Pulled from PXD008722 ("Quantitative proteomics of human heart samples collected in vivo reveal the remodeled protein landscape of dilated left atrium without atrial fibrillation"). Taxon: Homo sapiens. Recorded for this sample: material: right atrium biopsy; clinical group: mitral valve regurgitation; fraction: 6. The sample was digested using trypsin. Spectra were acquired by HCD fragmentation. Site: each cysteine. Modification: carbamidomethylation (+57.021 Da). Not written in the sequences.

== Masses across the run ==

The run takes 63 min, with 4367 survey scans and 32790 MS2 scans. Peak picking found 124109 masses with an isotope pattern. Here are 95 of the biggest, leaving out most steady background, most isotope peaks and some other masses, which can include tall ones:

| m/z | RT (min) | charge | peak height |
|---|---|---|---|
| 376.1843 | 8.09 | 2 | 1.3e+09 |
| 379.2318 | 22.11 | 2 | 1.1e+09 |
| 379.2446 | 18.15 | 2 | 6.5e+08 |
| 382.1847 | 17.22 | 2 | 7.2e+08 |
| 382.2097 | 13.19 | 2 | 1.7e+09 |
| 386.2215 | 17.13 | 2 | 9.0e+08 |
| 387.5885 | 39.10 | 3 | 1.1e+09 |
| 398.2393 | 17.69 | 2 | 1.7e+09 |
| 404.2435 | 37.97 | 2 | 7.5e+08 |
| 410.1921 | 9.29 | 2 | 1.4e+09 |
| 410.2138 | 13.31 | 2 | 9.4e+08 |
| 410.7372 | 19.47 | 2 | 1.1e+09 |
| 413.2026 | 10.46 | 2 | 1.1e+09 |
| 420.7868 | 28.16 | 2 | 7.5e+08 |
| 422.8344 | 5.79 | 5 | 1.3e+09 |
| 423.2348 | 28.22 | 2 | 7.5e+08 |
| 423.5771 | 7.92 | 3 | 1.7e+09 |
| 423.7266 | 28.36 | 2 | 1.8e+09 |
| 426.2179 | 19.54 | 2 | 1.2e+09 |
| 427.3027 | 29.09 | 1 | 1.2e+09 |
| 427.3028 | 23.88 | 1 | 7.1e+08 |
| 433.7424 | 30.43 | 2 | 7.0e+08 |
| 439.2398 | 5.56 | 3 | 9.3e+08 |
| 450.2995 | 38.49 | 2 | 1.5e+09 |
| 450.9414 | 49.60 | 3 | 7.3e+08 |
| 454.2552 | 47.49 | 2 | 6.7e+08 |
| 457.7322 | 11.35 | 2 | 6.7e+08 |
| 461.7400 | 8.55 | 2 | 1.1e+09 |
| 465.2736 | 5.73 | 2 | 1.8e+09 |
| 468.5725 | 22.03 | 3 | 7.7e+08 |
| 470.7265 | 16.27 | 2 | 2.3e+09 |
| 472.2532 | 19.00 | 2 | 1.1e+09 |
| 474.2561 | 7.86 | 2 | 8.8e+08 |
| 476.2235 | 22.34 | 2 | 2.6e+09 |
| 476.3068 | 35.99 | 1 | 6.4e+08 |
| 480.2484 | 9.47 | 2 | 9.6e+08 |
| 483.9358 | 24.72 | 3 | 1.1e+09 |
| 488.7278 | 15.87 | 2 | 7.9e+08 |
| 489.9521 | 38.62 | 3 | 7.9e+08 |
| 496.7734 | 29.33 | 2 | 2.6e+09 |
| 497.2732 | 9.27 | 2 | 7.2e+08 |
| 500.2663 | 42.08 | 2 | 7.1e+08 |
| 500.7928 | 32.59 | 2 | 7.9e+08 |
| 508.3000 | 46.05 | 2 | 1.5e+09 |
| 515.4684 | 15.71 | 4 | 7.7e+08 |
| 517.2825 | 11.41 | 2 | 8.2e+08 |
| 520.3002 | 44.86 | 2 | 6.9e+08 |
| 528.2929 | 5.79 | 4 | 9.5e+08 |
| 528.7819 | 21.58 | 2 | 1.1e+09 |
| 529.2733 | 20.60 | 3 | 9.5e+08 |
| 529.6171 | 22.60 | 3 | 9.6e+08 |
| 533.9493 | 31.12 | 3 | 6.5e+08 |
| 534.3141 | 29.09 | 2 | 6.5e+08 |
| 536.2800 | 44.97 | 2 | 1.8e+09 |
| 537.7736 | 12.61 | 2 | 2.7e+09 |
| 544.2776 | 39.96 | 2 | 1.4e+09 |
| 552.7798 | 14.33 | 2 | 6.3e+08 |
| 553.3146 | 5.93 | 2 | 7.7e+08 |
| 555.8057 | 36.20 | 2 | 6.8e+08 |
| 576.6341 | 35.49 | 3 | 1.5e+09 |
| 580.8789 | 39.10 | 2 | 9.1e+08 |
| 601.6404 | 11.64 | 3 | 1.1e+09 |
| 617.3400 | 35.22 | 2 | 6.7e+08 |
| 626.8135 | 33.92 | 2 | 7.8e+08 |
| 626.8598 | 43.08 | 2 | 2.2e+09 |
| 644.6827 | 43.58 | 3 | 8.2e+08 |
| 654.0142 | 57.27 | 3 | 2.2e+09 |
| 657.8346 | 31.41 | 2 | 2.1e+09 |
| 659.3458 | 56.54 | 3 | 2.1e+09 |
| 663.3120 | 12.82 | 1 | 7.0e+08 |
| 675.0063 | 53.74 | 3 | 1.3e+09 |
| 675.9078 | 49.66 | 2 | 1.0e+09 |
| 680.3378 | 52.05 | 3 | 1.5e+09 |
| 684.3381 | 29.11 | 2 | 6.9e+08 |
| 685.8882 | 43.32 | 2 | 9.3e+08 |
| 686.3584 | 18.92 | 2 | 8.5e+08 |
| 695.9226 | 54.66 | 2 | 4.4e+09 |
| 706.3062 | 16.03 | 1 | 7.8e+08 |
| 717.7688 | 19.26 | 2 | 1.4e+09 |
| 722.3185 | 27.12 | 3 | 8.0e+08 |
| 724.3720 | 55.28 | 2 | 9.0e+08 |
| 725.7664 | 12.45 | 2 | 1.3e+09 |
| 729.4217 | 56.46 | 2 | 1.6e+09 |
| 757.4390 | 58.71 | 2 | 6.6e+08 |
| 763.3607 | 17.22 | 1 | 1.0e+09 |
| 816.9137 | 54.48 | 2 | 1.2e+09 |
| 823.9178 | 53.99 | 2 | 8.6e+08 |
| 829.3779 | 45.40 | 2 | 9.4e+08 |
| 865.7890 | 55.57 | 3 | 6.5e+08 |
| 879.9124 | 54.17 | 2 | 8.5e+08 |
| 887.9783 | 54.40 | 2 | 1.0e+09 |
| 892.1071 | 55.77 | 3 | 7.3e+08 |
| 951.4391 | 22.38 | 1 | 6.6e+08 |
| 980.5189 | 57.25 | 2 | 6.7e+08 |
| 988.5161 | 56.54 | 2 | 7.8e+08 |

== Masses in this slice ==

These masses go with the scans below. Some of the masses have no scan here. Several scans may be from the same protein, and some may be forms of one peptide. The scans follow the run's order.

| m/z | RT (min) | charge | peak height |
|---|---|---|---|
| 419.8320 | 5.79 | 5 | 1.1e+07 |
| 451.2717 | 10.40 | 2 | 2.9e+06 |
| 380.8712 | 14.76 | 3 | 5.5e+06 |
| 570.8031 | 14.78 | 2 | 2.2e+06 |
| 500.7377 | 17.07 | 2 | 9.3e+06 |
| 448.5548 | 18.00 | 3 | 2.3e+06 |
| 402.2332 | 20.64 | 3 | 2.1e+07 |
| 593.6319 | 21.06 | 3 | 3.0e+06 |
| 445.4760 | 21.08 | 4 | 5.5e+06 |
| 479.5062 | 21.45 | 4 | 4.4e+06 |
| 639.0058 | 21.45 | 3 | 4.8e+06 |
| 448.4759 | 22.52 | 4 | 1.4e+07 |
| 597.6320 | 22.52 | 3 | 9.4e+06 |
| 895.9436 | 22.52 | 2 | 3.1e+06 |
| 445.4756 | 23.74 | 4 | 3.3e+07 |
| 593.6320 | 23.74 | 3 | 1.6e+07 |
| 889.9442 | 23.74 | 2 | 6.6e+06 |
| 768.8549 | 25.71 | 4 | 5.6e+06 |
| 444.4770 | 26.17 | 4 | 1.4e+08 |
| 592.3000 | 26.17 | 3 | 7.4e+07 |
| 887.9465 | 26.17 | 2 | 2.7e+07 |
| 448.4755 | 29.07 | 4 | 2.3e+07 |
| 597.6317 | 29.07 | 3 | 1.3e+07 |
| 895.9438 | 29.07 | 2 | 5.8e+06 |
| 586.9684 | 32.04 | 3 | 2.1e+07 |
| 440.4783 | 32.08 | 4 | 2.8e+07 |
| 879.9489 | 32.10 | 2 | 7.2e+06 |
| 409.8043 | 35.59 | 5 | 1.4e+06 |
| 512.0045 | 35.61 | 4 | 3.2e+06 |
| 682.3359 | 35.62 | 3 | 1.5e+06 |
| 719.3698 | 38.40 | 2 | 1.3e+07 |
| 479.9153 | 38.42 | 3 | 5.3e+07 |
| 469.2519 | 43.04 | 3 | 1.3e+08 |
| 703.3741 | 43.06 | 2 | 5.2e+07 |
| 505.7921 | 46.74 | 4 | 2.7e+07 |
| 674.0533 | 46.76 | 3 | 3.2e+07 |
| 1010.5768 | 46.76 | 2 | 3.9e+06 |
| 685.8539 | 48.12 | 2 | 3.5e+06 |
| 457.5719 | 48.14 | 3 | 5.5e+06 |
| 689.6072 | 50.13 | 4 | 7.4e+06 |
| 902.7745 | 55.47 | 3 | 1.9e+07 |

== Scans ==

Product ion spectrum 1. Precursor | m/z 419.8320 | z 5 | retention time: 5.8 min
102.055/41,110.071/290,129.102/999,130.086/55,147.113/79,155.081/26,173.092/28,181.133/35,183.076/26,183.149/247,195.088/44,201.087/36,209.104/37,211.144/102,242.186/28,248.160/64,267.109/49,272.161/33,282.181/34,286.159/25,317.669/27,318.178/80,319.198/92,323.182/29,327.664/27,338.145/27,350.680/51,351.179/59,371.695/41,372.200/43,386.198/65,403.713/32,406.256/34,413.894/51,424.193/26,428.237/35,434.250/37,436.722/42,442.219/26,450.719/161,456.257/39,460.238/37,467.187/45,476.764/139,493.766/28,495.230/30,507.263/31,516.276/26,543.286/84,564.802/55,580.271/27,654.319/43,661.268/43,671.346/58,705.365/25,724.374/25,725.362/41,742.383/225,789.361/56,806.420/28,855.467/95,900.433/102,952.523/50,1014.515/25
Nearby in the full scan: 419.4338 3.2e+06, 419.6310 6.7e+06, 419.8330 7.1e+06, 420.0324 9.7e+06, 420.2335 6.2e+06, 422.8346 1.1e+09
Assigned peaks: nothing assigned
Leading candidate: no peptide assigned

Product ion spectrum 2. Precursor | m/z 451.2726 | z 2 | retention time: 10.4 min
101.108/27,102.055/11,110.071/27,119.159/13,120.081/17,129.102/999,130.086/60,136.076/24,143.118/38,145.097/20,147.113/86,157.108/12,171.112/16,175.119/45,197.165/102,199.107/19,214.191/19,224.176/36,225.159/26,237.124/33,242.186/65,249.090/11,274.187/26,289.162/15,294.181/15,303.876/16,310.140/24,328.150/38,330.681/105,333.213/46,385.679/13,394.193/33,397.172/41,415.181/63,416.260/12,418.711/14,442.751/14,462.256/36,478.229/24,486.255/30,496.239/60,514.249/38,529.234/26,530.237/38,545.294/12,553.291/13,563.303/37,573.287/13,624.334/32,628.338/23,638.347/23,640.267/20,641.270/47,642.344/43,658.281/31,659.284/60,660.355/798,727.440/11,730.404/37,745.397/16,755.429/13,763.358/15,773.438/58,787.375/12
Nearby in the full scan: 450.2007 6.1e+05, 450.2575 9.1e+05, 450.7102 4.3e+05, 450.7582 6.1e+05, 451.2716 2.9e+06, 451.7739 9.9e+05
Assigned peaks: 147.113 y1+ | 333.213 y3+ | 462.256 y4+ | 563.303 y5+ | 660.355 y6+ | 330.681 y6++ | 773.438 y7+ | 242.186 b2+ | 755.429 b7+ | 129.102 y1-H2O+ | 130.086 y1-NH3+ | 545.294 y5-H2O+ | 642.344 y6-H2O+ | 224.176 b2-H2O+ | 225.159 b2-NH3+ | 638.347 b6-H2O+ | 101.108 a1+ | 214.191 a2+ | 171.112 PT-CO internal | 199.107 PT internal | 310.140 PTE-H2O internal | 328.150 PTE internal | 415.181 PTES internal | 514.249 PTESV internal | 102.055 imm. E
Leading candidate: KIPTESVK
Est. probability: 99%
Source protein: Protein O-mannosyl-transferase TMTC3 (TMTC3, Q6ZXV5)

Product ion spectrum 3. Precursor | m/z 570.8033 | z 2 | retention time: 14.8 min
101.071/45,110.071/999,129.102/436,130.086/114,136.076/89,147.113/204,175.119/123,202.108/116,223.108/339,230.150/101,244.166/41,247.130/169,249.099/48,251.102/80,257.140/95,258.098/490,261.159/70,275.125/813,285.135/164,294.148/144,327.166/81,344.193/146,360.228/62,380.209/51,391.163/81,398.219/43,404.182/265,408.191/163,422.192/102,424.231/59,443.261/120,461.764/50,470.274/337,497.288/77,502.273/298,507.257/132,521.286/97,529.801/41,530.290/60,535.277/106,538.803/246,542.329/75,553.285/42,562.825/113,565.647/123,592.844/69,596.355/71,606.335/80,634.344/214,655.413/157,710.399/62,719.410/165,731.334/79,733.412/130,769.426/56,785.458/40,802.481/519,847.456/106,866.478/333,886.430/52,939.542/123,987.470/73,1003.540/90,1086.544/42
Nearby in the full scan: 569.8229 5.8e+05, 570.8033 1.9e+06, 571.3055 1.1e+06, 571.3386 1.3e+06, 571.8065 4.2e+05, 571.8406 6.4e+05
Assigned peaks: 147.113 y1+ | 294.148 y2+ | 408.191 y3+ | 507.257 y4+ | 719.410 y6+ | 866.478 y7+ | 1003.540 y8+ | 502.273 y8++ | 275.125 b2+ | 422.192 b3+ | 535.277 b4+ | 634.344 b5+ | 733.412 b6+ | 847.456 b7+ | 424.231 b7++ | 129.102 y1-H2O+ | 130.086 y1-NH3+ | 230.150 y2-CH4SO+ | 344.193 y3-CH4SO+ | 391.163 y3-NH3+ | 443.261 y4-CH4SO+ | 542.329 y5-CH4SO+ | 655.413 y6-CH4SO+ | 802.481 y7-CH4SO+ | 939.542 y8-CH4SO+ | 470.274 y8-CH4SO++ | 404.182 b3-H2O+ | 247.130 a2+ | 538.803 precursor-CH4SO++ | 257.140 HF-CO internal | 261.159 FL internal | 285.135 HF internal | 360.228 FLV internal | 398.219 HFL internal | 497.288 HFLV internal | 110.071 imm. H
Leading candidate: HHFLVVNM(ox)K
Est. probability: 99%
Source protein: Phosphatidylethanolamine-binding protein 1 (PEBP1, P30086)

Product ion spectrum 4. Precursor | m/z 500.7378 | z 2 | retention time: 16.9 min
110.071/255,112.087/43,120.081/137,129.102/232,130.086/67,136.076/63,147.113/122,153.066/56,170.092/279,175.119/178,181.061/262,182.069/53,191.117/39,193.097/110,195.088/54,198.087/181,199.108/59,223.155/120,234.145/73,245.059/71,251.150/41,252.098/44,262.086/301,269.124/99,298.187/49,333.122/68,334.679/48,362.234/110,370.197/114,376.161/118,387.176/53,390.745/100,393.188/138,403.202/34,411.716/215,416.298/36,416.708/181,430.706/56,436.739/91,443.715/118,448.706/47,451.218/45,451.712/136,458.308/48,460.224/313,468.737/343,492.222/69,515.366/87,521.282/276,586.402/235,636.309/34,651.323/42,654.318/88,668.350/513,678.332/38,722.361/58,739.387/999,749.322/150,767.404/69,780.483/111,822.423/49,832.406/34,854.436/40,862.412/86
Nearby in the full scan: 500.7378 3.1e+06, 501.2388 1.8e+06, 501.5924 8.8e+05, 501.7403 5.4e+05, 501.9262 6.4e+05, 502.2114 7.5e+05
Assigned peaks: 175.119 y1+ | 393.188 y2+ | 521.282 y3+ | 668.350 y4+ | 334.679 y4++ | 739.387 y5+ | 370.197 y5++ | 443.715 y6++ | 262.086 b2+ | 333.122 b3+ | 376.161 y2-NH3+ | 651.323 y4-NH3+ | 722.361 y5-NH3+ | 822.423 y6-CH4SO+ | 411.716 y6-CH4SO++ | 198.087 b2-CH4SO+ | 245.059 b2-NH3+ | 269.124 b3-CH4SO+ | 468.737 precursor-CH4SO++ | 492.222 precursor-NH3++ | 112.087 imm. R-NH3 | 120.081 imm. F
Leading candidate: NM(ox)AFKW(diox)R
Est. probability: 90%
Source protein: Cytochrome b-c1 complex subunit Rieske, mitochondrial (UQCRFS1, P47985) (or a close relative)

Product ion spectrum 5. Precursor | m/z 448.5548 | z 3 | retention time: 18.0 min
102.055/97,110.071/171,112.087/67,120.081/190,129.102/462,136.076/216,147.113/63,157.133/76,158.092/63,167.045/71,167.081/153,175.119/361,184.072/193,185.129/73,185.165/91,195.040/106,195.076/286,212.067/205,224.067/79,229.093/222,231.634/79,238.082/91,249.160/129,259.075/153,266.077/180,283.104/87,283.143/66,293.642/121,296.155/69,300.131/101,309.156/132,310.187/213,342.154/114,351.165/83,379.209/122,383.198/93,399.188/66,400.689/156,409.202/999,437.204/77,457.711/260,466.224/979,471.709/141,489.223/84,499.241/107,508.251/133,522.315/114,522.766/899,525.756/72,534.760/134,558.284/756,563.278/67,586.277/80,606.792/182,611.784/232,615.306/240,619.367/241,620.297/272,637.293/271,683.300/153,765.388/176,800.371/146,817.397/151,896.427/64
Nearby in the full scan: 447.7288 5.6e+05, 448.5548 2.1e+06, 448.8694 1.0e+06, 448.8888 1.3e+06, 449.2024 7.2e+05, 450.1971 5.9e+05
Assigned peaks: 175.119 y1+ | 231.634 y3++ | 296.155 y4++ | 817.397 y6+ | 409.202 y6++ | 466.224 y7++ | 522.766 y8++ | 558.284 y9++ | 615.306 y10++ | 229.093 b2+ | 300.131 b3+ | 158.092 y1-NH3+ | 800.371 y6-NH3+ | 400.689 y6-NH3++ | 457.711 y7-NH3++ | 606.792 y10-NH3++ | 212.067 b2-NH3+ | 283.104 b3-NH3+ | 157.133 AL-CO internal | 185.129 AL internal | 102.055 imm. E | 112.087 imm. R-NH3
Leading candidate: NNALNPEEMRR
Est. probability: 99%
Source protein: Importin subunit alpha-7 (KPNA6, O60684)

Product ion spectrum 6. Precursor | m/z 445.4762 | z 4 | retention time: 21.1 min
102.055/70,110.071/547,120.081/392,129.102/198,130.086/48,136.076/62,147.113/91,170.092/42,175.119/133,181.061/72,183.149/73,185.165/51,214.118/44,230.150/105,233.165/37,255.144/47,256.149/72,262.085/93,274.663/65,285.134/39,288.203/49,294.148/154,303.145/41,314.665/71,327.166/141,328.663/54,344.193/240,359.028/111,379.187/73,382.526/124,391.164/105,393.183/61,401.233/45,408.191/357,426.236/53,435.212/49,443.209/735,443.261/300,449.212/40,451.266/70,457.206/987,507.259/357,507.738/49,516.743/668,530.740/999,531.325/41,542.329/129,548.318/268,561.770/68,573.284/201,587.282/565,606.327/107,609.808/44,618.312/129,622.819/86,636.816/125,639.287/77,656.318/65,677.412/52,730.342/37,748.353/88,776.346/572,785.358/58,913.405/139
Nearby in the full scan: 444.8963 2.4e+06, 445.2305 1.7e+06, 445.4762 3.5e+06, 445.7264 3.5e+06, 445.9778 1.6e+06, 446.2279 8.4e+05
Relative to scan 3, this peptide measures about 638.28 Da heavier. The peaks in common include that scan's y1+, y2+, y3+ and y4+. Moved by the same mass: scan 3's b2+ to 913.405 (b6+ here).
Assigned peaks: 147.113 y1+ | 294.148 y2+ | 408.191 y3+ | 507.259 y4+ | 606.327 y5+ | 449.212 b3+ | 639.287 b4+ | 776.346 b5+ | 913.405 b6+ | 457.206 b6++ | 530.740 b7++ | 587.282 b8++ | 636.816 b9++ | 129.102 y1-H2O+ | 130.086 y1-NH3+ | 230.150 y2-CH4SO+ | 344.193 y3-CH4SO+ | 391.164 y3-NH3+ | 443.261 y4-CH4SO+ | 542.329 y5-CH4SO+ | 303.145 b2-NH3+ | 748.353 a5+ | 214.118 VN internal | 262.085 NM(ox) internal | 285.134 HF internal | 102.055 imm. E | 110.071 imm. H | 120.081 imm. F | 136.076 imm. Y
Leading candidate: YREW(kyn)HHFLVVNM(ox)K
Est. probability: 90%
Source protein: Phosphatidylethanolamine-binding protein 1 (PEBP1, P30086)

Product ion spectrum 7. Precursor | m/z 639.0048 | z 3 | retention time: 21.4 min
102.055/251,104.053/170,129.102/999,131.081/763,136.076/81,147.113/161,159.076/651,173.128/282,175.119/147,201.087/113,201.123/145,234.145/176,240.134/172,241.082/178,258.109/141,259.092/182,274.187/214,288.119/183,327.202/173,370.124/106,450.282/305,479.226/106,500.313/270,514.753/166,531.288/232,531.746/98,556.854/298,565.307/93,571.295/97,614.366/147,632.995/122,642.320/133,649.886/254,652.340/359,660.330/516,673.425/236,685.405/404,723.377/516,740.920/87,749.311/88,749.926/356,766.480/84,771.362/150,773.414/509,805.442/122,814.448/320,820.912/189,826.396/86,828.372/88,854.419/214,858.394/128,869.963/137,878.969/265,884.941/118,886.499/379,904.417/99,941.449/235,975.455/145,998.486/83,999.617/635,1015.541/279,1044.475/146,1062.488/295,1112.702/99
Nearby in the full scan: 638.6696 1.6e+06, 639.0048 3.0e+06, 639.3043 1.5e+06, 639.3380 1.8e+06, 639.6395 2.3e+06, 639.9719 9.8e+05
Assigned peaks: 147.113 y1+ | 234.145 y2+ | 673.425 y6+ | 999.617 y9+ | 500.313 y9++ | 1112.702 y10+ | 556.854 y10++ | 614.366 y11++ | 649.886 y12++ | 685.405 y13++ | 749.926 y14++ | 814.448 y15++ | 878.969 y16++ | 159.076 b2+ | 288.119 b3+ | 129.102 y1-H2O+ | 740.920 y14-H2O++ | 805.442 y15-H2O++ | 869.963 y16-H2O++ | 131.081 a2+ | 632.995 precursor-H2O+++ | 258.109 AAD internal | 327.202 PTK internal | 102.055 imm. E
Leading candidate: SAEEEAADLPTKPTKISK
Est. probability: 99%
Source protein: PEST proteolytic signal-containing nuclear protein (PCNP, Q8WW12)

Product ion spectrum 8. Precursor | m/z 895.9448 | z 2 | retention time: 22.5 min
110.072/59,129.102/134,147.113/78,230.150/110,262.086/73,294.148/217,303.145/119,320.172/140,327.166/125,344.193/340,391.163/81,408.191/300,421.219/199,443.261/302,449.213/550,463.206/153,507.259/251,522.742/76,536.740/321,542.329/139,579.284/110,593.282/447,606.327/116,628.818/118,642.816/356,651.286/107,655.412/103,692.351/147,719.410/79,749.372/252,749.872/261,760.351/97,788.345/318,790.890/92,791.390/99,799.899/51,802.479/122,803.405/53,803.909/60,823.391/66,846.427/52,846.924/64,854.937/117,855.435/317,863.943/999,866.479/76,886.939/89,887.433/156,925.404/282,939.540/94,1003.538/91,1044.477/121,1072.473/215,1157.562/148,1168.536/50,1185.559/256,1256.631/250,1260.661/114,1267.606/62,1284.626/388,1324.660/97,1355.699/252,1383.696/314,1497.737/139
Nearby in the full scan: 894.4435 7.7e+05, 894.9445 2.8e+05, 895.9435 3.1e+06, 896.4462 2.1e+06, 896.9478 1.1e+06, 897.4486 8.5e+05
Compared with scan 6, the neutral mass is about 12.00 Da heavier. Recurring here: scan 6's b3+, y1+, y2+, y3+, y4+ and y5+. Shifted by that mass, divided by the ion's charge: scan 6's b4+ to 651.286, b5+ to 788.345, b6+ to 925.404, b6++ to 463.206, b7++ to 536.740.
Assigned peaks: 147.113 y1+ | 294.148 y2+ | 408.191 y3+ | 507.259 y4+ | 606.327 y5+ | 719.410 y6+ | 866.479 y7+ | 1003.538 y8+ | 320.172 b2+ | 449.213 b3+ | 651.286 b4+ | 788.345 b5+ | 925.404 b6+ | 463.206 b6++ | 1072.473 b7+ | 536.740 b7++ | 1185.559 b8+ | 593.282 b8++ | 1284.626 b9+ | 642.816 b9++ | 1383.696 b10+ | 692.351 b10++ | 1497.737 b11+ | 749.372 b11++ | 129.102 y1-H2O+ | 230.150 y2-CH4SO+ | 344.193 y3-CH4SO+ | 391.163 y3-NH3+ | 443.261 y4-CH4SO+ | 542.329 y5-CH4SO+ | 655.412 y6-CH4SO+ | 802.479 y7-CH4SO+ | 939.540 y8-CH4SO+ | 303.145 b2-NH3+ | 1168.536 b8-NH3+ | 1267.606 b9-NH3+ | 421.219 a3+ | 760.351 a5+ | 1044.477 a7+ | 1157.562 a8+ | 1256.631 a9+ | 1355.699 a10+ | 863.943 precursor-CH4SO++ | 886.939 precursor-H2O++ | 887.433 precursor-NH3++ | 262.086 NM(ox) internal | 110.072 imm. H | 749.872 b11++ isotope
Leading candidate: YREW(ox)HHFLVVNM(ox)K
Est. probability: 90%
Source protein: Phosphatidylethanolamine-binding protein 1 (PEBP1, P30086)

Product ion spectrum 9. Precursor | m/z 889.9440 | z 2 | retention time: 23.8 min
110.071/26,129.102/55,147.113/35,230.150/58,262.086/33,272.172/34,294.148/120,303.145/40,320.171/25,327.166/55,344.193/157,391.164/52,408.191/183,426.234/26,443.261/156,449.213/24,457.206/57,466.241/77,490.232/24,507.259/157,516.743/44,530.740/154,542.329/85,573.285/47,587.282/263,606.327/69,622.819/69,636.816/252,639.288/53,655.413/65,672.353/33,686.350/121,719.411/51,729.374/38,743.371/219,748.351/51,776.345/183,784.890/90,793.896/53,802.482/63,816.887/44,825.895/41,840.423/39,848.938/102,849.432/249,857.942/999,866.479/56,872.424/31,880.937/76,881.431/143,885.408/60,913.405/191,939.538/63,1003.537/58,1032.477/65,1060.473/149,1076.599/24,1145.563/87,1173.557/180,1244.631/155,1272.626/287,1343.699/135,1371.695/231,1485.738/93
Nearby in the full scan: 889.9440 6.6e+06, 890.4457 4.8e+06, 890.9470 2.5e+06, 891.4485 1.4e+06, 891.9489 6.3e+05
Same neutral mass as scan 6, at another charge, but 3 min later. The peaks in common include that scan's b7++, b8++, b9++, y1+, y2+, y3+, y4+ and y5+.
Assigned peaks: 147.113 y1+ | 294.148 y2+ | 408.191 y3+ | 507.259 y4+ | 606.327 y5+ | 719.411 y6+ | 866.479 y7+ | 1003.537 y8+ | 320.171 b2+ | 449.213 b3+ | 639.288 b4+ | 776.345 b5+ | 913.405 b6+ | 457.206 b6++ | 1060.473 b7+ | 530.740 b7++ | 1173.557 b8+ | 587.282 b8++ | 1272.626 b9+ | 636.816 b9++ | 1371.695 b10+ | 686.350 b10++ | 1485.738 b11+ | 743.371 b11++ | 816.887 b12++ | 129.102 y1-H2O+ | 230.150 y2-CH4SO+ | 344.193 y3-CH4SO+ | 391.164 y3-NH3+ | 443.261 y4-CH4SO+ | 490.232 y4-NH3+ | 542.329 y5-CH4SO+ | 655.413 y6-CH4SO+ | 802.482 y7-CH4SO+ | 939.538 y8-CH4SO+ | 1076.599 y9-CH4SO+ | 303.145 b2-NH3+ | 748.351 a5+ | 885.408 a6+ | 1032.477 a7+ | 1145.563 a8+ | 1244.631 a9+ | 1343.699 a10+ | 857.942 precursor-CH4SO++ | 880.937 precursor-H2O++ | 881.431 precursor-NH3++ | 262.086 NM(ox) internal | 110.071 imm. H
Leading candidate: YREW(kyn)HHFLVVNM(ox)K
Est. probability: 90%
Source protein: Phosphatidylethanolamine-binding protein 1 (PEBP1, P30086)

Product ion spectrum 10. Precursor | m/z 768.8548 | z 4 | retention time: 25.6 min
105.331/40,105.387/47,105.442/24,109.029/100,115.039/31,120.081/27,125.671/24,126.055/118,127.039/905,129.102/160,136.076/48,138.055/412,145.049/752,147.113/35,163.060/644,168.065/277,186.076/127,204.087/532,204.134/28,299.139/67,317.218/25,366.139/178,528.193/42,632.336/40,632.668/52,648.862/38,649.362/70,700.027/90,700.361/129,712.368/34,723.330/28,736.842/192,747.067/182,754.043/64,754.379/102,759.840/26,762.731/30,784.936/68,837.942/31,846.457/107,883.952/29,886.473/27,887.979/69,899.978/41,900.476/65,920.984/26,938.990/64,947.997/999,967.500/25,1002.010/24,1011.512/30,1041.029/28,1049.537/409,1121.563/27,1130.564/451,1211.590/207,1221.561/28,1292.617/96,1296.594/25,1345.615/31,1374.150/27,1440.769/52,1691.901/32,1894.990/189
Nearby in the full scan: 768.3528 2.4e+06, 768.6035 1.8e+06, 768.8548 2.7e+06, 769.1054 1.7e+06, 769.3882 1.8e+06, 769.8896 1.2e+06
Assigned peaks: nothing assigned
Leading candidate: no peptide assigned

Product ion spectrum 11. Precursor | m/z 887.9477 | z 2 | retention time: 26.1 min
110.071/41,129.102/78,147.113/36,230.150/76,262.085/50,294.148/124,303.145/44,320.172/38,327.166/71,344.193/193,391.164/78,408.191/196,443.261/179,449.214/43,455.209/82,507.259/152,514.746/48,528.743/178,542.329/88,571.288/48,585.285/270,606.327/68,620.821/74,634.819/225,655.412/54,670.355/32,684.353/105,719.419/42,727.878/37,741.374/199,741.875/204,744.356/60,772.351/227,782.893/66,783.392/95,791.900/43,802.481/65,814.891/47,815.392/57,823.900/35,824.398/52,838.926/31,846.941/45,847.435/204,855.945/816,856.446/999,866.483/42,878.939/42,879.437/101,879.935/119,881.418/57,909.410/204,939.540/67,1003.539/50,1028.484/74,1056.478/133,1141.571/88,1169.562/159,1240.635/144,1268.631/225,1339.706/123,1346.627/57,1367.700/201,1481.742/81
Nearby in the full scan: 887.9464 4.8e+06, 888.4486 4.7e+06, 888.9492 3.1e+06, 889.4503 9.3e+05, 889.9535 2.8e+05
Against scan 8, the neutral mass is about 15.99 Da lighter. Shared peaks include scan 8's b3+, y1+, y2+, y3+, y4+, y5+, y7+ and y8+. Moved by the same mass, divided by the ion's charge: that scan's b5+ to 772.351, b6+ to 909.410, b6++ to 455.209, b7+ to 1056.478, b7++ to 528.743.
Assigned peaks: 147.113 y1+ | 294.148 y2+ | 408.191 y3+ | 507.259 y4+ | 606.327 y5+ | 866.483 y7+ | 1003.539 y8+ | 320.172 b2+ | 449.214 b3+ | 772.351 b5+ | 909.410 b6+ | 455.209 b6++ | 1056.478 b7+ | 528.743 b7++ | 1169.562 b8+ | 585.285 b8++ | 1268.631 b9+ | 634.819 b9++ | 1367.700 b10+ | 684.353 b10++ | 1481.742 b11+ | 741.374 b11++ | 814.891 b12++ | 129.102 y1-H2O+ | 230.150 y2-CH4SO+ | 344.193 y3-CH4SO+ | 391.164 y3-NH3+ | 443.261 y4-CH4SO+ | 542.329 y5-CH4SO+ | 655.412 y6-CH4SO+ | 802.481 y7-CH4SO+ | 939.540 y8-CH4SO+ | 303.145 b2-NH3+ | 744.356 a5+ | 881.418 a6+ | 1028.484 a7+ | 1141.571 a8+ | 1240.635 a9+ | 1339.706 a10+ | 855.945 precursor-CH4SO++ | 878.939 precursor-H2O++ | 879.437 precursor-NH3++ | 262.085 NM(ox) internal | 110.071 imm. H | 741.875 b11++ isotope | 815.392 b12++ isotope | 856.446 precursor-CH4SO++ isotope | 879.935 precursor-NH3++ isotope
Leading candidate: YREWHHFLVVNM(ox)K
Est. probability: 99%
Source protein: Phosphatidylethanolamine-binding protein 1 (PEBP1, P30086)

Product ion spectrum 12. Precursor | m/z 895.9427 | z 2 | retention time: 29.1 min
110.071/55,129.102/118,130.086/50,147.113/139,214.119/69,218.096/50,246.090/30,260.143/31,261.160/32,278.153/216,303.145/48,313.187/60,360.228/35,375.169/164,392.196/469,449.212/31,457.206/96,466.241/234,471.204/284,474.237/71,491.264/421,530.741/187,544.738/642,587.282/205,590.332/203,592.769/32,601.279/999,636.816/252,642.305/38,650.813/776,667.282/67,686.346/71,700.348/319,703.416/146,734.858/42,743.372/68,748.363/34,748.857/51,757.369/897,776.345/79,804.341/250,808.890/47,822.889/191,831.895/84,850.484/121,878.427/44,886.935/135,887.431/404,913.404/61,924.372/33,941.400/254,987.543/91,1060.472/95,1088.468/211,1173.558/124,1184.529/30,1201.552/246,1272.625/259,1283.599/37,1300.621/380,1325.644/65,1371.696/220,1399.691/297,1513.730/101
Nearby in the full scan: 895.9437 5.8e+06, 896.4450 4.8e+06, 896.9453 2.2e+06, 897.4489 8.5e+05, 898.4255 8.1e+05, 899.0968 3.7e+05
Relative to scan 11, the neutral mass is about 15.99 Da heavier. Shared peaks include scan 11's b3+ and y1+. Shifted by that mass, divided by the ion's charge: that scan's b12++ to 822.889.
Assigned peaks: 147.113 y1+ | 278.153 y2+ | 392.196 y3+ | 491.264 y4+ | 590.332 y5+ | 703.416 y6+ | 850.484 y7+ | 987.543 y8+ | 449.212 b3+ | 667.282 b4+ | 804.341 b5+ | 941.400 b6+ | 471.204 b6++ | 1088.468 b7+ | 544.738 b7++ | 1201.552 b8+ | 601.279 b8++ | 1300.621 b9+ | 650.813 b9++ | 1399.691 b10+ | 700.348 b10++ | 1513.730 b11+ | 757.369 b11++ | 822.889 b12++ | 129.102 y1-H2O+ | 130.086 y1-NH3+ | 260.143 y2-H2O+ | 375.169 y3-NH3+ | 474.237 y4-NH3+ | 1325.644 y10-NH3+ | 303.145 b2-NH3+ | 924.372 b6-NH3+ | 1184.529 b8-NH3+ | 592.769 b8-NH3++ | 1283.599 b9-NH3+ | 642.305 b9-NH3++ | 748.363 b11-H2O++ | 748.857 b11-NH3++ | 776.345 a5+ | 913.404 a6+ | 1060.472 a7+ | 1173.558 a8+ | 1272.625 a9+ | 1371.696 a10+ | 886.935 precursor-H2O++ | 887.431 precursor-NH3++ | 214.119 VN internal | 218.096 NM-CO internal | 246.090 NM internal | 261.160 FL internal | 313.187 VVN internal | 360.228 FLV internal | 110.071 imm. H
Leading candidate: YREW(diox)HHFLVVNMK
Est. probability: 90%
Source protein: Phosphatidylethanolamine-binding protein 1 (PEBP1, P30086)

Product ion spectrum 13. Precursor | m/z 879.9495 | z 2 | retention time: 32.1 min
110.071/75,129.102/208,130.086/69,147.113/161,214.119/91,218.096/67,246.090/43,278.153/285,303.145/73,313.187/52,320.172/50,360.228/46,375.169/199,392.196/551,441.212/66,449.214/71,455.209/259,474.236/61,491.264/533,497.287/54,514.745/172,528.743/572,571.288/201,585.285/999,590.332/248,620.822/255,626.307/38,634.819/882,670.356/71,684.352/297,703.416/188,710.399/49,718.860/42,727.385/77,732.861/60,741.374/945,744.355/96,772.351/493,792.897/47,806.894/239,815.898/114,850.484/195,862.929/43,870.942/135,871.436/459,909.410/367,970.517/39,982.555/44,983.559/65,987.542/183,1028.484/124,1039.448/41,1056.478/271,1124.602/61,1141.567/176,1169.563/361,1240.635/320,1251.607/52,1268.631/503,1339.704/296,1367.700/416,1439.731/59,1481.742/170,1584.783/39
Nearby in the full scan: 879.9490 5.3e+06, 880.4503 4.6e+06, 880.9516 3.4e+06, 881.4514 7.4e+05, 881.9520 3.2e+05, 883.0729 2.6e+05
Relative to scan 11, the neutral mass is about 16.00 Da lighter. The peaks in common include scan 11's b8++, b9+, b9++, b10+, b10++, b11+, b11++ and y1+. Shifted by that mass, divided by the ion's charge: scan 11's b12++ to 806.894, y2+ to 278.153, y3+ to 392.196, y4+ to 491.264, y5+ to 590.332.
Assigned peaks: 147.113 y1+ | 278.153 y2+ | 392.196 y3+ | 491.264 y4+ | 590.332 y5+ | 703.416 y6+ | 850.484 y7+ | 987.542 y8+ | 1124.602 y9+ | 1439.731 y11+ | 320.172 b2+ | 449.214 b3+ | 772.351 b5+ | 909.410 b6+ | 455.209 b6++ | 1056.478 b7+ | 528.743 b7++ | 1169.563 b8+ | 585.285 b8++ | 1268.631 b9+ | 634.819 b9++ | 1367.700 b10+ | 684.352 b10++ | 1481.742 b11+ | 741.374 b11++ | 806.894 b12++ | 129.102 y1-H2O+ | 130.086 y1-NH3+ | 375.169 y3-NH3+ | 474.236 y4-NH3+ | 970.517 y8-NH3+ | 303.145 b2-NH3+ | 1039.448 b7-NH3+ | 1251.607 b9-NH3+ | 626.307 b9-NH3++ | 732.861 b11-NH3++ | 744.355 a5+ | 1028.484 a7+ | 1141.567 a8+ | 1240.635 a9+ | 1339.704 a10+ | 870.942 precursor-H2O++ | 871.436 precursor-NH3++ | 214.119 VN internal | 218.096 NM-CO internal | 246.090 NM internal | 313.187 VVN internal | 360.228 FLV internal | 497.287 HFLV internal | 110.071 imm. H
Leading candidate: YREWHHFLVVNMK
Est. probability: 99%
Source protein: Phosphatidylethanolamine-binding protein 1 (PEBP1, P30086)

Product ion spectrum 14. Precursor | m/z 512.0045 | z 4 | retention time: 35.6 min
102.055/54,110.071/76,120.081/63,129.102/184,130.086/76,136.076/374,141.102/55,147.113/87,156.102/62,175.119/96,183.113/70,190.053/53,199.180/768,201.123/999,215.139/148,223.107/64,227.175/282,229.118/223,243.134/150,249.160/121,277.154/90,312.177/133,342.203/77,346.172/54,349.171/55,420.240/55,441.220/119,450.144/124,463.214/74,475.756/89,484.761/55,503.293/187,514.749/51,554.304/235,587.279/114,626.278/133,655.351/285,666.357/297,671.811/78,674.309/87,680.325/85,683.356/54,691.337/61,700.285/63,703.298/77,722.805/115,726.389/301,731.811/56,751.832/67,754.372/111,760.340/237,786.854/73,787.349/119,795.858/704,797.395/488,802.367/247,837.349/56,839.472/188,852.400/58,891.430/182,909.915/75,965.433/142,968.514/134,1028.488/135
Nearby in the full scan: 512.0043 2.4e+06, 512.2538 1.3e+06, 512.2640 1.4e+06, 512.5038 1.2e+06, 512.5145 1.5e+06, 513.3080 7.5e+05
Assigned peaks: 147.113 y1+ | 349.171 y3+ | 463.214 y4+ | 626.278 y5+ | 754.372 y6+ | 891.430 y7+ | 1028.488 y8+ | 514.749 y8++ | 680.325 y10++ | 760.340 y11++ | 795.858 y12++ | 852.400 y13++ | 909.915 y14++ | 227.175 b2+ | 342.203 b3+ | 129.102 y1-H2O+ | 130.086 y1-NH3+ | 223.107 y4-H2O++ | 671.811 y10-NH3++ | 751.832 y11-NH3++ | 786.854 y12-H2O++ | 787.349 y12-NH3++ | 199.180 a2+ | 450.144 ACW(diox) internal | 110.071 imm. H | 136.076 imm. Y
Leading candidate: LLDIACW(diox)IHHKYNSDK
Est. probability: 85%
Also possible: another sequence or form (prob. 15%)
Source protein: Cathepsin D (CTSD, P07339)

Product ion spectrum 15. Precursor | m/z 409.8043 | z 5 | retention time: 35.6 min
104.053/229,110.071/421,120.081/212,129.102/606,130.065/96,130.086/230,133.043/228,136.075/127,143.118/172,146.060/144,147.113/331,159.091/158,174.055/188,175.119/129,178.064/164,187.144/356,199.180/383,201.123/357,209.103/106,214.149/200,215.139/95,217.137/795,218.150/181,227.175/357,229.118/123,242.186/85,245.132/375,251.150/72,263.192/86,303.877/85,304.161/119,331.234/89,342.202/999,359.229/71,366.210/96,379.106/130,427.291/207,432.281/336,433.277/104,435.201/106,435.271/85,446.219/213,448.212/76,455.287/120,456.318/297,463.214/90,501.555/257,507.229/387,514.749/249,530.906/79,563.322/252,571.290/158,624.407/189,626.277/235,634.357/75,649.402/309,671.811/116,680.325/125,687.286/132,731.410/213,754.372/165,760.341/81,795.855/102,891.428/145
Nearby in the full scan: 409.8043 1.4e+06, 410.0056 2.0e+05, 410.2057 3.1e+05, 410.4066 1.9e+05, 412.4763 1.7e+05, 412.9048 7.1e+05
The same neutral mass as scan 14, in a different charge state and at about the same time. The peaks in common include that scan's y4+, y5+, y6+, y7+, y8++, y10++, y11++ and y12++.
Assigned peaks: 147.113 y1+ | 463.214 y4+ | 626.277 y5+ | 754.372 y6+ | 891.428 y7+ | 446.219 y7++ | 514.749 y8++ | 571.290 y9++ | 680.325 y10++ | 760.341 y11++ | 507.229 y11+++ | 795.855 y12++ | 530.906 y12+++ | 227.175 b2+ | 342.202 b3+ | 455.287 b4+ | 129.102 y1-H2O+ | 130.086 y1-NH3+ | 671.811 y10-NH3++ | 199.180 a2+ | 427.291 a4+ | 110.071 imm. H | 133.043 imm. C(cam) | 136.075 imm. Y | 159.091 imm. W
Leading candidate: LLDIACW(diox)IHHKYNSDK
Est. probability: 90%
Source protein: Cathepsin D (CTSD, P07339)

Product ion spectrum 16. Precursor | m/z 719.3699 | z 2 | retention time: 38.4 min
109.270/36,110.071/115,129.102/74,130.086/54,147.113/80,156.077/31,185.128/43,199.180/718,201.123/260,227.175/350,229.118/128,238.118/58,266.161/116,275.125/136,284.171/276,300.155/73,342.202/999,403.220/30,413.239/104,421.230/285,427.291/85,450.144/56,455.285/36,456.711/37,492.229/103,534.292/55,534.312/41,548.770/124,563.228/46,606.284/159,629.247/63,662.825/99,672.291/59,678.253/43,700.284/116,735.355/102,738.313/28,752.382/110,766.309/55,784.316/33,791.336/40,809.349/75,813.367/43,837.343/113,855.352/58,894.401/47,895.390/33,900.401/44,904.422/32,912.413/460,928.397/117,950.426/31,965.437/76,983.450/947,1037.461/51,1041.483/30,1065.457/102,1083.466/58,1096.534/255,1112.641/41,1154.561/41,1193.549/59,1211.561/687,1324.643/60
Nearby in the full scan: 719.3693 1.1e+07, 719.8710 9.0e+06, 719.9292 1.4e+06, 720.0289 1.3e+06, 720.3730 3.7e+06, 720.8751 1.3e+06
Relative to scan 15, the neutral mass is about 607.26 Da lighter. Recurring here: that scan's b2+, b3+, b4+ and y1+. Moved by the same mass, divided by the ion's charge: that scan's y7+ to 284.171 (y2+ here), y11++ to 456.711 (y6++ here), y12++ to 492.229 (y7++ here).
Assigned peaks: 147.113 y1+ | 284.171 y2+ | 421.230 y3+ | 534.312 y4+ | 752.382 y5+ | 912.413 y6+ | 456.711 y6++ | 983.450 y7+ | 492.229 y7++ | 1096.534 y8+ | 548.770 y8++ | 1211.561 y9+ | 606.284 y9++ | 1324.643 y10+ | 662.825 y10++ | 227.175 b2+ | 342.202 b3+ | 455.285 b4+ | 904.422 b7+ | 1154.561 b9+ | 129.102 y1-H2O+ | 130.086 y1-NH3+ | 266.161 y2-H2O+ | 403.220 y3-H2O+ | 735.355 y5-NH3+ | 895.390 y6-NH3+ | 1193.549 y9-H2O+ | 199.180 a2+ | 427.291 a4+ | 185.128 IA internal | 201.123 LD-CO internal | 229.118 LD internal | 275.125 HH internal | 300.155 DIA internal | 413.239 LDIA internal | 450.144 ACW(diox) internal | 563.228 IACW(diox) internal | 629.247 CW(diox)IH internal | 110.071 imm. H
Leading candidate: LLDIACW(diox)IHHK
Est. probability: 90%
Source protein: Cathepsin D (CTSD, P07339)

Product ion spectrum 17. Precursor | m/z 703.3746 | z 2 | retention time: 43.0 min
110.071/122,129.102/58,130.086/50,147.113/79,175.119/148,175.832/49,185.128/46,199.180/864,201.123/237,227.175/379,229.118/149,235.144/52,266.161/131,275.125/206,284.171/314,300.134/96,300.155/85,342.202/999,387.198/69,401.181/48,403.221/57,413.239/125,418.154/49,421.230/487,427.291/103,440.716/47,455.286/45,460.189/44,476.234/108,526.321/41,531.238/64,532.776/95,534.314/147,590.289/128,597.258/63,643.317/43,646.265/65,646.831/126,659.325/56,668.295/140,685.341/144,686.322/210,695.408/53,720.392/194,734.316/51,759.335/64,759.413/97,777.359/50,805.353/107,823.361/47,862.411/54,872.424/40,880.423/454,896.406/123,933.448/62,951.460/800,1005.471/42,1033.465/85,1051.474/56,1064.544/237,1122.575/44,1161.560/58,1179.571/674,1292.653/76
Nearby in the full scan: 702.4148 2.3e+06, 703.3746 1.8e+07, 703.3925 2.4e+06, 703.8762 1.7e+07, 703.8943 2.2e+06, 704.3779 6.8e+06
Compared with scan 16, the neutral mass is about 31.99 Da lighter. The peaks in common include that scan's b2+, b3+, b4+, y1+, y2+, y3+ and y4+. Moved by the same mass, divided by the ion's charge: that scan's b9+ to 1122.575, y5+ to 720.392, y6+ to 880.423, y6++ to 440.716, y7+ to 951.460.
Assigned peaks: 147.113 y1+ | 284.171 y2+ | 421.230 y3+ | 534.314 y4+ | 720.392 y5+ | 880.423 y6+ | 440.716 y6++ | 951.460 y7+ | 476.234 y7++ | 1064.544 y8+ | 532.776 y8++ | 1179.571 y9+ | 590.289 y9++ | 1292.653 y10+ | 646.831 y10++ | 227.175 b2+ | 342.202 b3+ | 455.286 b4+ | 526.321 b5+ | 1122.575 b9+ | 129.102 y1-H2O+ | 130.086 y1-NH3+ | 266.161 y2-H2O+ | 403.221 y3-H2O+ | 1161.560 y9-H2O+ | 199.180 a2+ | 427.291 a4+ | 185.128 IA internal | 201.123 LD-CO internal | 229.118 LD internal | 275.125 HH internal | 300.155 DIA internal | 413.239 LDIA internal | 418.154 ACW internal | 460.189 DIAC internal | 531.238 IACW internal | 597.258 CWIH internal | 110.071 imm. H
Leading candidate: LLDIACWIHHK
Est. probability: 99%
Source protein: Cathepsin D (CTSD, P07339)

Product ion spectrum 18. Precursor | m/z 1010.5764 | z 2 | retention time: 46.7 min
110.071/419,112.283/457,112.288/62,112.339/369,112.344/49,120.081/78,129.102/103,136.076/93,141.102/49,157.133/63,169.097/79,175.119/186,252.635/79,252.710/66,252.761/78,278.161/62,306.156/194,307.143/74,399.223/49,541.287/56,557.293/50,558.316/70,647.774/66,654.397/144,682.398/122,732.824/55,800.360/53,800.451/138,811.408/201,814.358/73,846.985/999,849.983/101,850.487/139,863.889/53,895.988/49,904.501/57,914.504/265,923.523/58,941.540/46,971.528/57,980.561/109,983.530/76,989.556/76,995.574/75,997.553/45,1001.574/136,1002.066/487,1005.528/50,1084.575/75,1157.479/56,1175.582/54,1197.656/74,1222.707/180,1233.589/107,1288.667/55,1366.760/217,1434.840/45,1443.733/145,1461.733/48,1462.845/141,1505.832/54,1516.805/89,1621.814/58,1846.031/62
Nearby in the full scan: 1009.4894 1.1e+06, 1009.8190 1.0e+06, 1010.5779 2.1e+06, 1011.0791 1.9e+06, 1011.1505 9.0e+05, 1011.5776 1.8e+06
Assigned peaks: 175.119 y1+ | 558.316 y4+ | 941.540 y8+ | 1222.707 y11+ | 1366.760 y13+ | 846.985 y16++ | 904.501 y17++ | 399.223 b4+ | 654.397 b6+ | 682.398 b14++ | 1462.845 b15+ | 800.451 b16++ | 849.983 b17++ | 1846.031 b18+ | 923.523 b18++ | 541.287 y4-NH3+ | 1505.832 y14-NH3+ | 895.988 y17-NH3++ | 914.504 b18-H2O++ | 1434.840 a15+ | 1001.574 precursor-H2O++ | 1002.066 precursor-NH3++ | 141.102 PA-CO internal | 169.097 PA internal | 110.071 imm. H | 120.081 imm. F | 850.487 b17++ isotope
Leading candidate: VLDAVRGSPAINVAVHVFR
Est. probability: 99%
Source protein: Transthyretin (TTR, P02766)

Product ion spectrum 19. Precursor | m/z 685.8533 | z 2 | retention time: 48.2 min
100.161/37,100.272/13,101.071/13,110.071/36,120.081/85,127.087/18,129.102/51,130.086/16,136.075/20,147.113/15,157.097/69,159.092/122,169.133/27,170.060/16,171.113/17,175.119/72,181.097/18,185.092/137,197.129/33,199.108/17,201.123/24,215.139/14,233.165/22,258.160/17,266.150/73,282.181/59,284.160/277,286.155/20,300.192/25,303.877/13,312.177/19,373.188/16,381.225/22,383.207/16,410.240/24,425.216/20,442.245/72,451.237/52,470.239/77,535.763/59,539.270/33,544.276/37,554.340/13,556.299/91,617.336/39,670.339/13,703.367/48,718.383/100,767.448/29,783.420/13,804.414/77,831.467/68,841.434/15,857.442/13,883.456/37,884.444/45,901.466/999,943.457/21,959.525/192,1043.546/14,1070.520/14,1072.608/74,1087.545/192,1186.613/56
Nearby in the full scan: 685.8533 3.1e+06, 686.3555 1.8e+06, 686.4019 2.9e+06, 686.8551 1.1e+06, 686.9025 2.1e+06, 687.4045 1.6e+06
Assigned peaks: 175.119 y1+ | 312.177 y2+ | 556.299 y4+ | 703.367 y5+ | 804.414 y6+ | 901.466 y7+ | 451.237 y7++ | 1087.545 y8+ | 544.276 y8++ | 1186.613 y9+ | 185.092 b2+ | 284.160 b3+ | 470.239 b4+ | 539.270 y4-NH3+ | 883.456 y7-H2O+ | 884.444 y7-NH3+ | 1070.520 y8-NH3+ | 535.763 y8-NH3++ | 266.150 b3-H2O+ | 157.097 a2+ | 442.245 a4+ | 169.133 PV-CO internal | 171.113 PT-CO internal | 181.097 PT-H2O internal | 197.129 PV internal | 199.108 PT internal | 258.160 VW-CO internal | 286.155 VW internal | 383.207 PVW internal | 110.071 imm. H | 120.081 imm. F | 159.092 imm. W
Leading candidate: SPVWPTFPFHR
Est. probability: 99%
Source protein: Cold shock domain-containing protein C2 (CSDC2, Q9Y534)
Likely co-fragmented peptide: LSVLGAITSVQQR (2+), giving 201.123 b2+ | 300.192 b3+ | 617.336 y5+ | 718.383 y6+ | 831.467 y7+ | 959.525 y9+ | 1072.608 y10+

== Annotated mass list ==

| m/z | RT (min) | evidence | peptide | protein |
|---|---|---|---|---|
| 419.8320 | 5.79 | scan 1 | not assigned | - |
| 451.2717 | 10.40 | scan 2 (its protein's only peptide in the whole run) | KIPTESVK | TMTC3 (rests on one peptide) |
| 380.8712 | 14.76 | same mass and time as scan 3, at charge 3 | HHFLVVNM(ox)K | PEBP1 |
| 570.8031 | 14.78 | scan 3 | HHFLVVNM(ox)K | PEBP1 |
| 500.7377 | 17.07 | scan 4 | NM(ox)AFKW(diox)R | UQCRFS1 (or a close relative) |
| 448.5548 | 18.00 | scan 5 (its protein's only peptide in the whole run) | NNALNPEEMRR | KPNA6 (rests on one peptide) |
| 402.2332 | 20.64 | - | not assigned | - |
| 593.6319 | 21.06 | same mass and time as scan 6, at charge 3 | YREW(kyn)HHFLVVNM(ox)K | PEBP1 |
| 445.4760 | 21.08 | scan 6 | YREW(kyn)HHFLVVNM(ox)K | PEBP1 |
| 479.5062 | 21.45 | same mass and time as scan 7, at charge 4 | SAEEEAADLPTKPTKISK | PCNP |
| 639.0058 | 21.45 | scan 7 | SAEEEAADLPTKPTKISK | PCNP |
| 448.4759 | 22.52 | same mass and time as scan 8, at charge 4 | YREW(ox)HHFLVVNM(ox)K | PEBP1 |
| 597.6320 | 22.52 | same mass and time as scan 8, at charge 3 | YREW(ox)HHFLVVNM(ox)K | PEBP1 |
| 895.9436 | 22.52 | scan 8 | YREW(ox)HHFLVVNM(ox)K | PEBP1 |
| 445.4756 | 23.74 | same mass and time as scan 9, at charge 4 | YREW(kyn)HHFLVVNM(ox)K | PEBP1 |
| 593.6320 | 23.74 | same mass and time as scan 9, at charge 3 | YREW(kyn)HHFLVVNM(ox)K | PEBP1 |
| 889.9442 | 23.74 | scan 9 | YREW(kyn)HHFLVVNM(ox)K | PEBP1 |
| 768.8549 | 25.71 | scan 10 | not assigned | - |
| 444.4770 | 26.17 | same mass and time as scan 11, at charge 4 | YREWHHFLVVNM(ox)K | PEBP1 |
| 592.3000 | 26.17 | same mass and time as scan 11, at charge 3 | YREWHHFLVVNM(ox)K | PEBP1 |
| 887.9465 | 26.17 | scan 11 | YREWHHFLVVNM(ox)K | PEBP1 |
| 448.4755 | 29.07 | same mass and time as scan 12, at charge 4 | YREW(diox)HHFLVVNMK | PEBP1 |
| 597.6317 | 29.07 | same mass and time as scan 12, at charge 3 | YREW(diox)HHFLVVNMK | PEBP1 |
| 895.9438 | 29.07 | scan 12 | YREW(diox)HHFLVVNMK | PEBP1 |
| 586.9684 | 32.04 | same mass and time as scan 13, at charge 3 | YREWHHFLVVNMK | PEBP1 |
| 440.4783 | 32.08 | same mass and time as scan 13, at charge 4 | YREWHHFLVVNMK | PEBP1 |
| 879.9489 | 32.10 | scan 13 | YREWHHFLVVNMK | PEBP1 |
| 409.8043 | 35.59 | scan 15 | LLDIACW(diox)IHHKYNSDK | CTSD |
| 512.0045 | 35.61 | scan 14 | LLDIACW(diox)IHHKYNSDK | CTSD |
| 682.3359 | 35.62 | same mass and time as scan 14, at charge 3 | LLDIACW(diox)IHHKYNSDK | CTSD |
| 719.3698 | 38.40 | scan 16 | LLDIACW(diox)IHHK | CTSD |
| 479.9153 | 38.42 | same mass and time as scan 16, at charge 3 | LLDIACW(diox)IHHK | CTSD |
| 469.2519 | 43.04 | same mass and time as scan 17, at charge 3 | LLDIACWIHHK | CTSD |
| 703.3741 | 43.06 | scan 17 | LLDIACWIHHK | CTSD |
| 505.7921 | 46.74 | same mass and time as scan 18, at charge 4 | VLDAVRGSPAINVAVHVFR | TTR |
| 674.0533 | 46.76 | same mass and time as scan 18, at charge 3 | VLDAVRGSPAINVAVHVFR | TTR |
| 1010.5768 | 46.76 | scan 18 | VLDAVRGSPAINVAVHVFR | TTR |
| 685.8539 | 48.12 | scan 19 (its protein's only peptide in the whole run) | SPVWPTFPFHR | CSDC2 (rests on one peptide) |
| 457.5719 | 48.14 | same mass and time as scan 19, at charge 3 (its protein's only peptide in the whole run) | SPVWPTFPFHR | CSDC2 (rests on one peptide) |
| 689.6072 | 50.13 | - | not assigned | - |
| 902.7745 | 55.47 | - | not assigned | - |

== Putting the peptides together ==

- Scans 3, 6, 8, 9, 11, 12 and 13: 2 peptides of Phosphatidylethanolamine-binding protein 1 (PEBP1, P30086). These scans cover residues 81-93 of its 187 residues.
- Scans 14, 15, 16 and 17: 2 peptides of Cathepsin D (CTSD, P07339). These scans cover residues 112-127 of its 412 residues.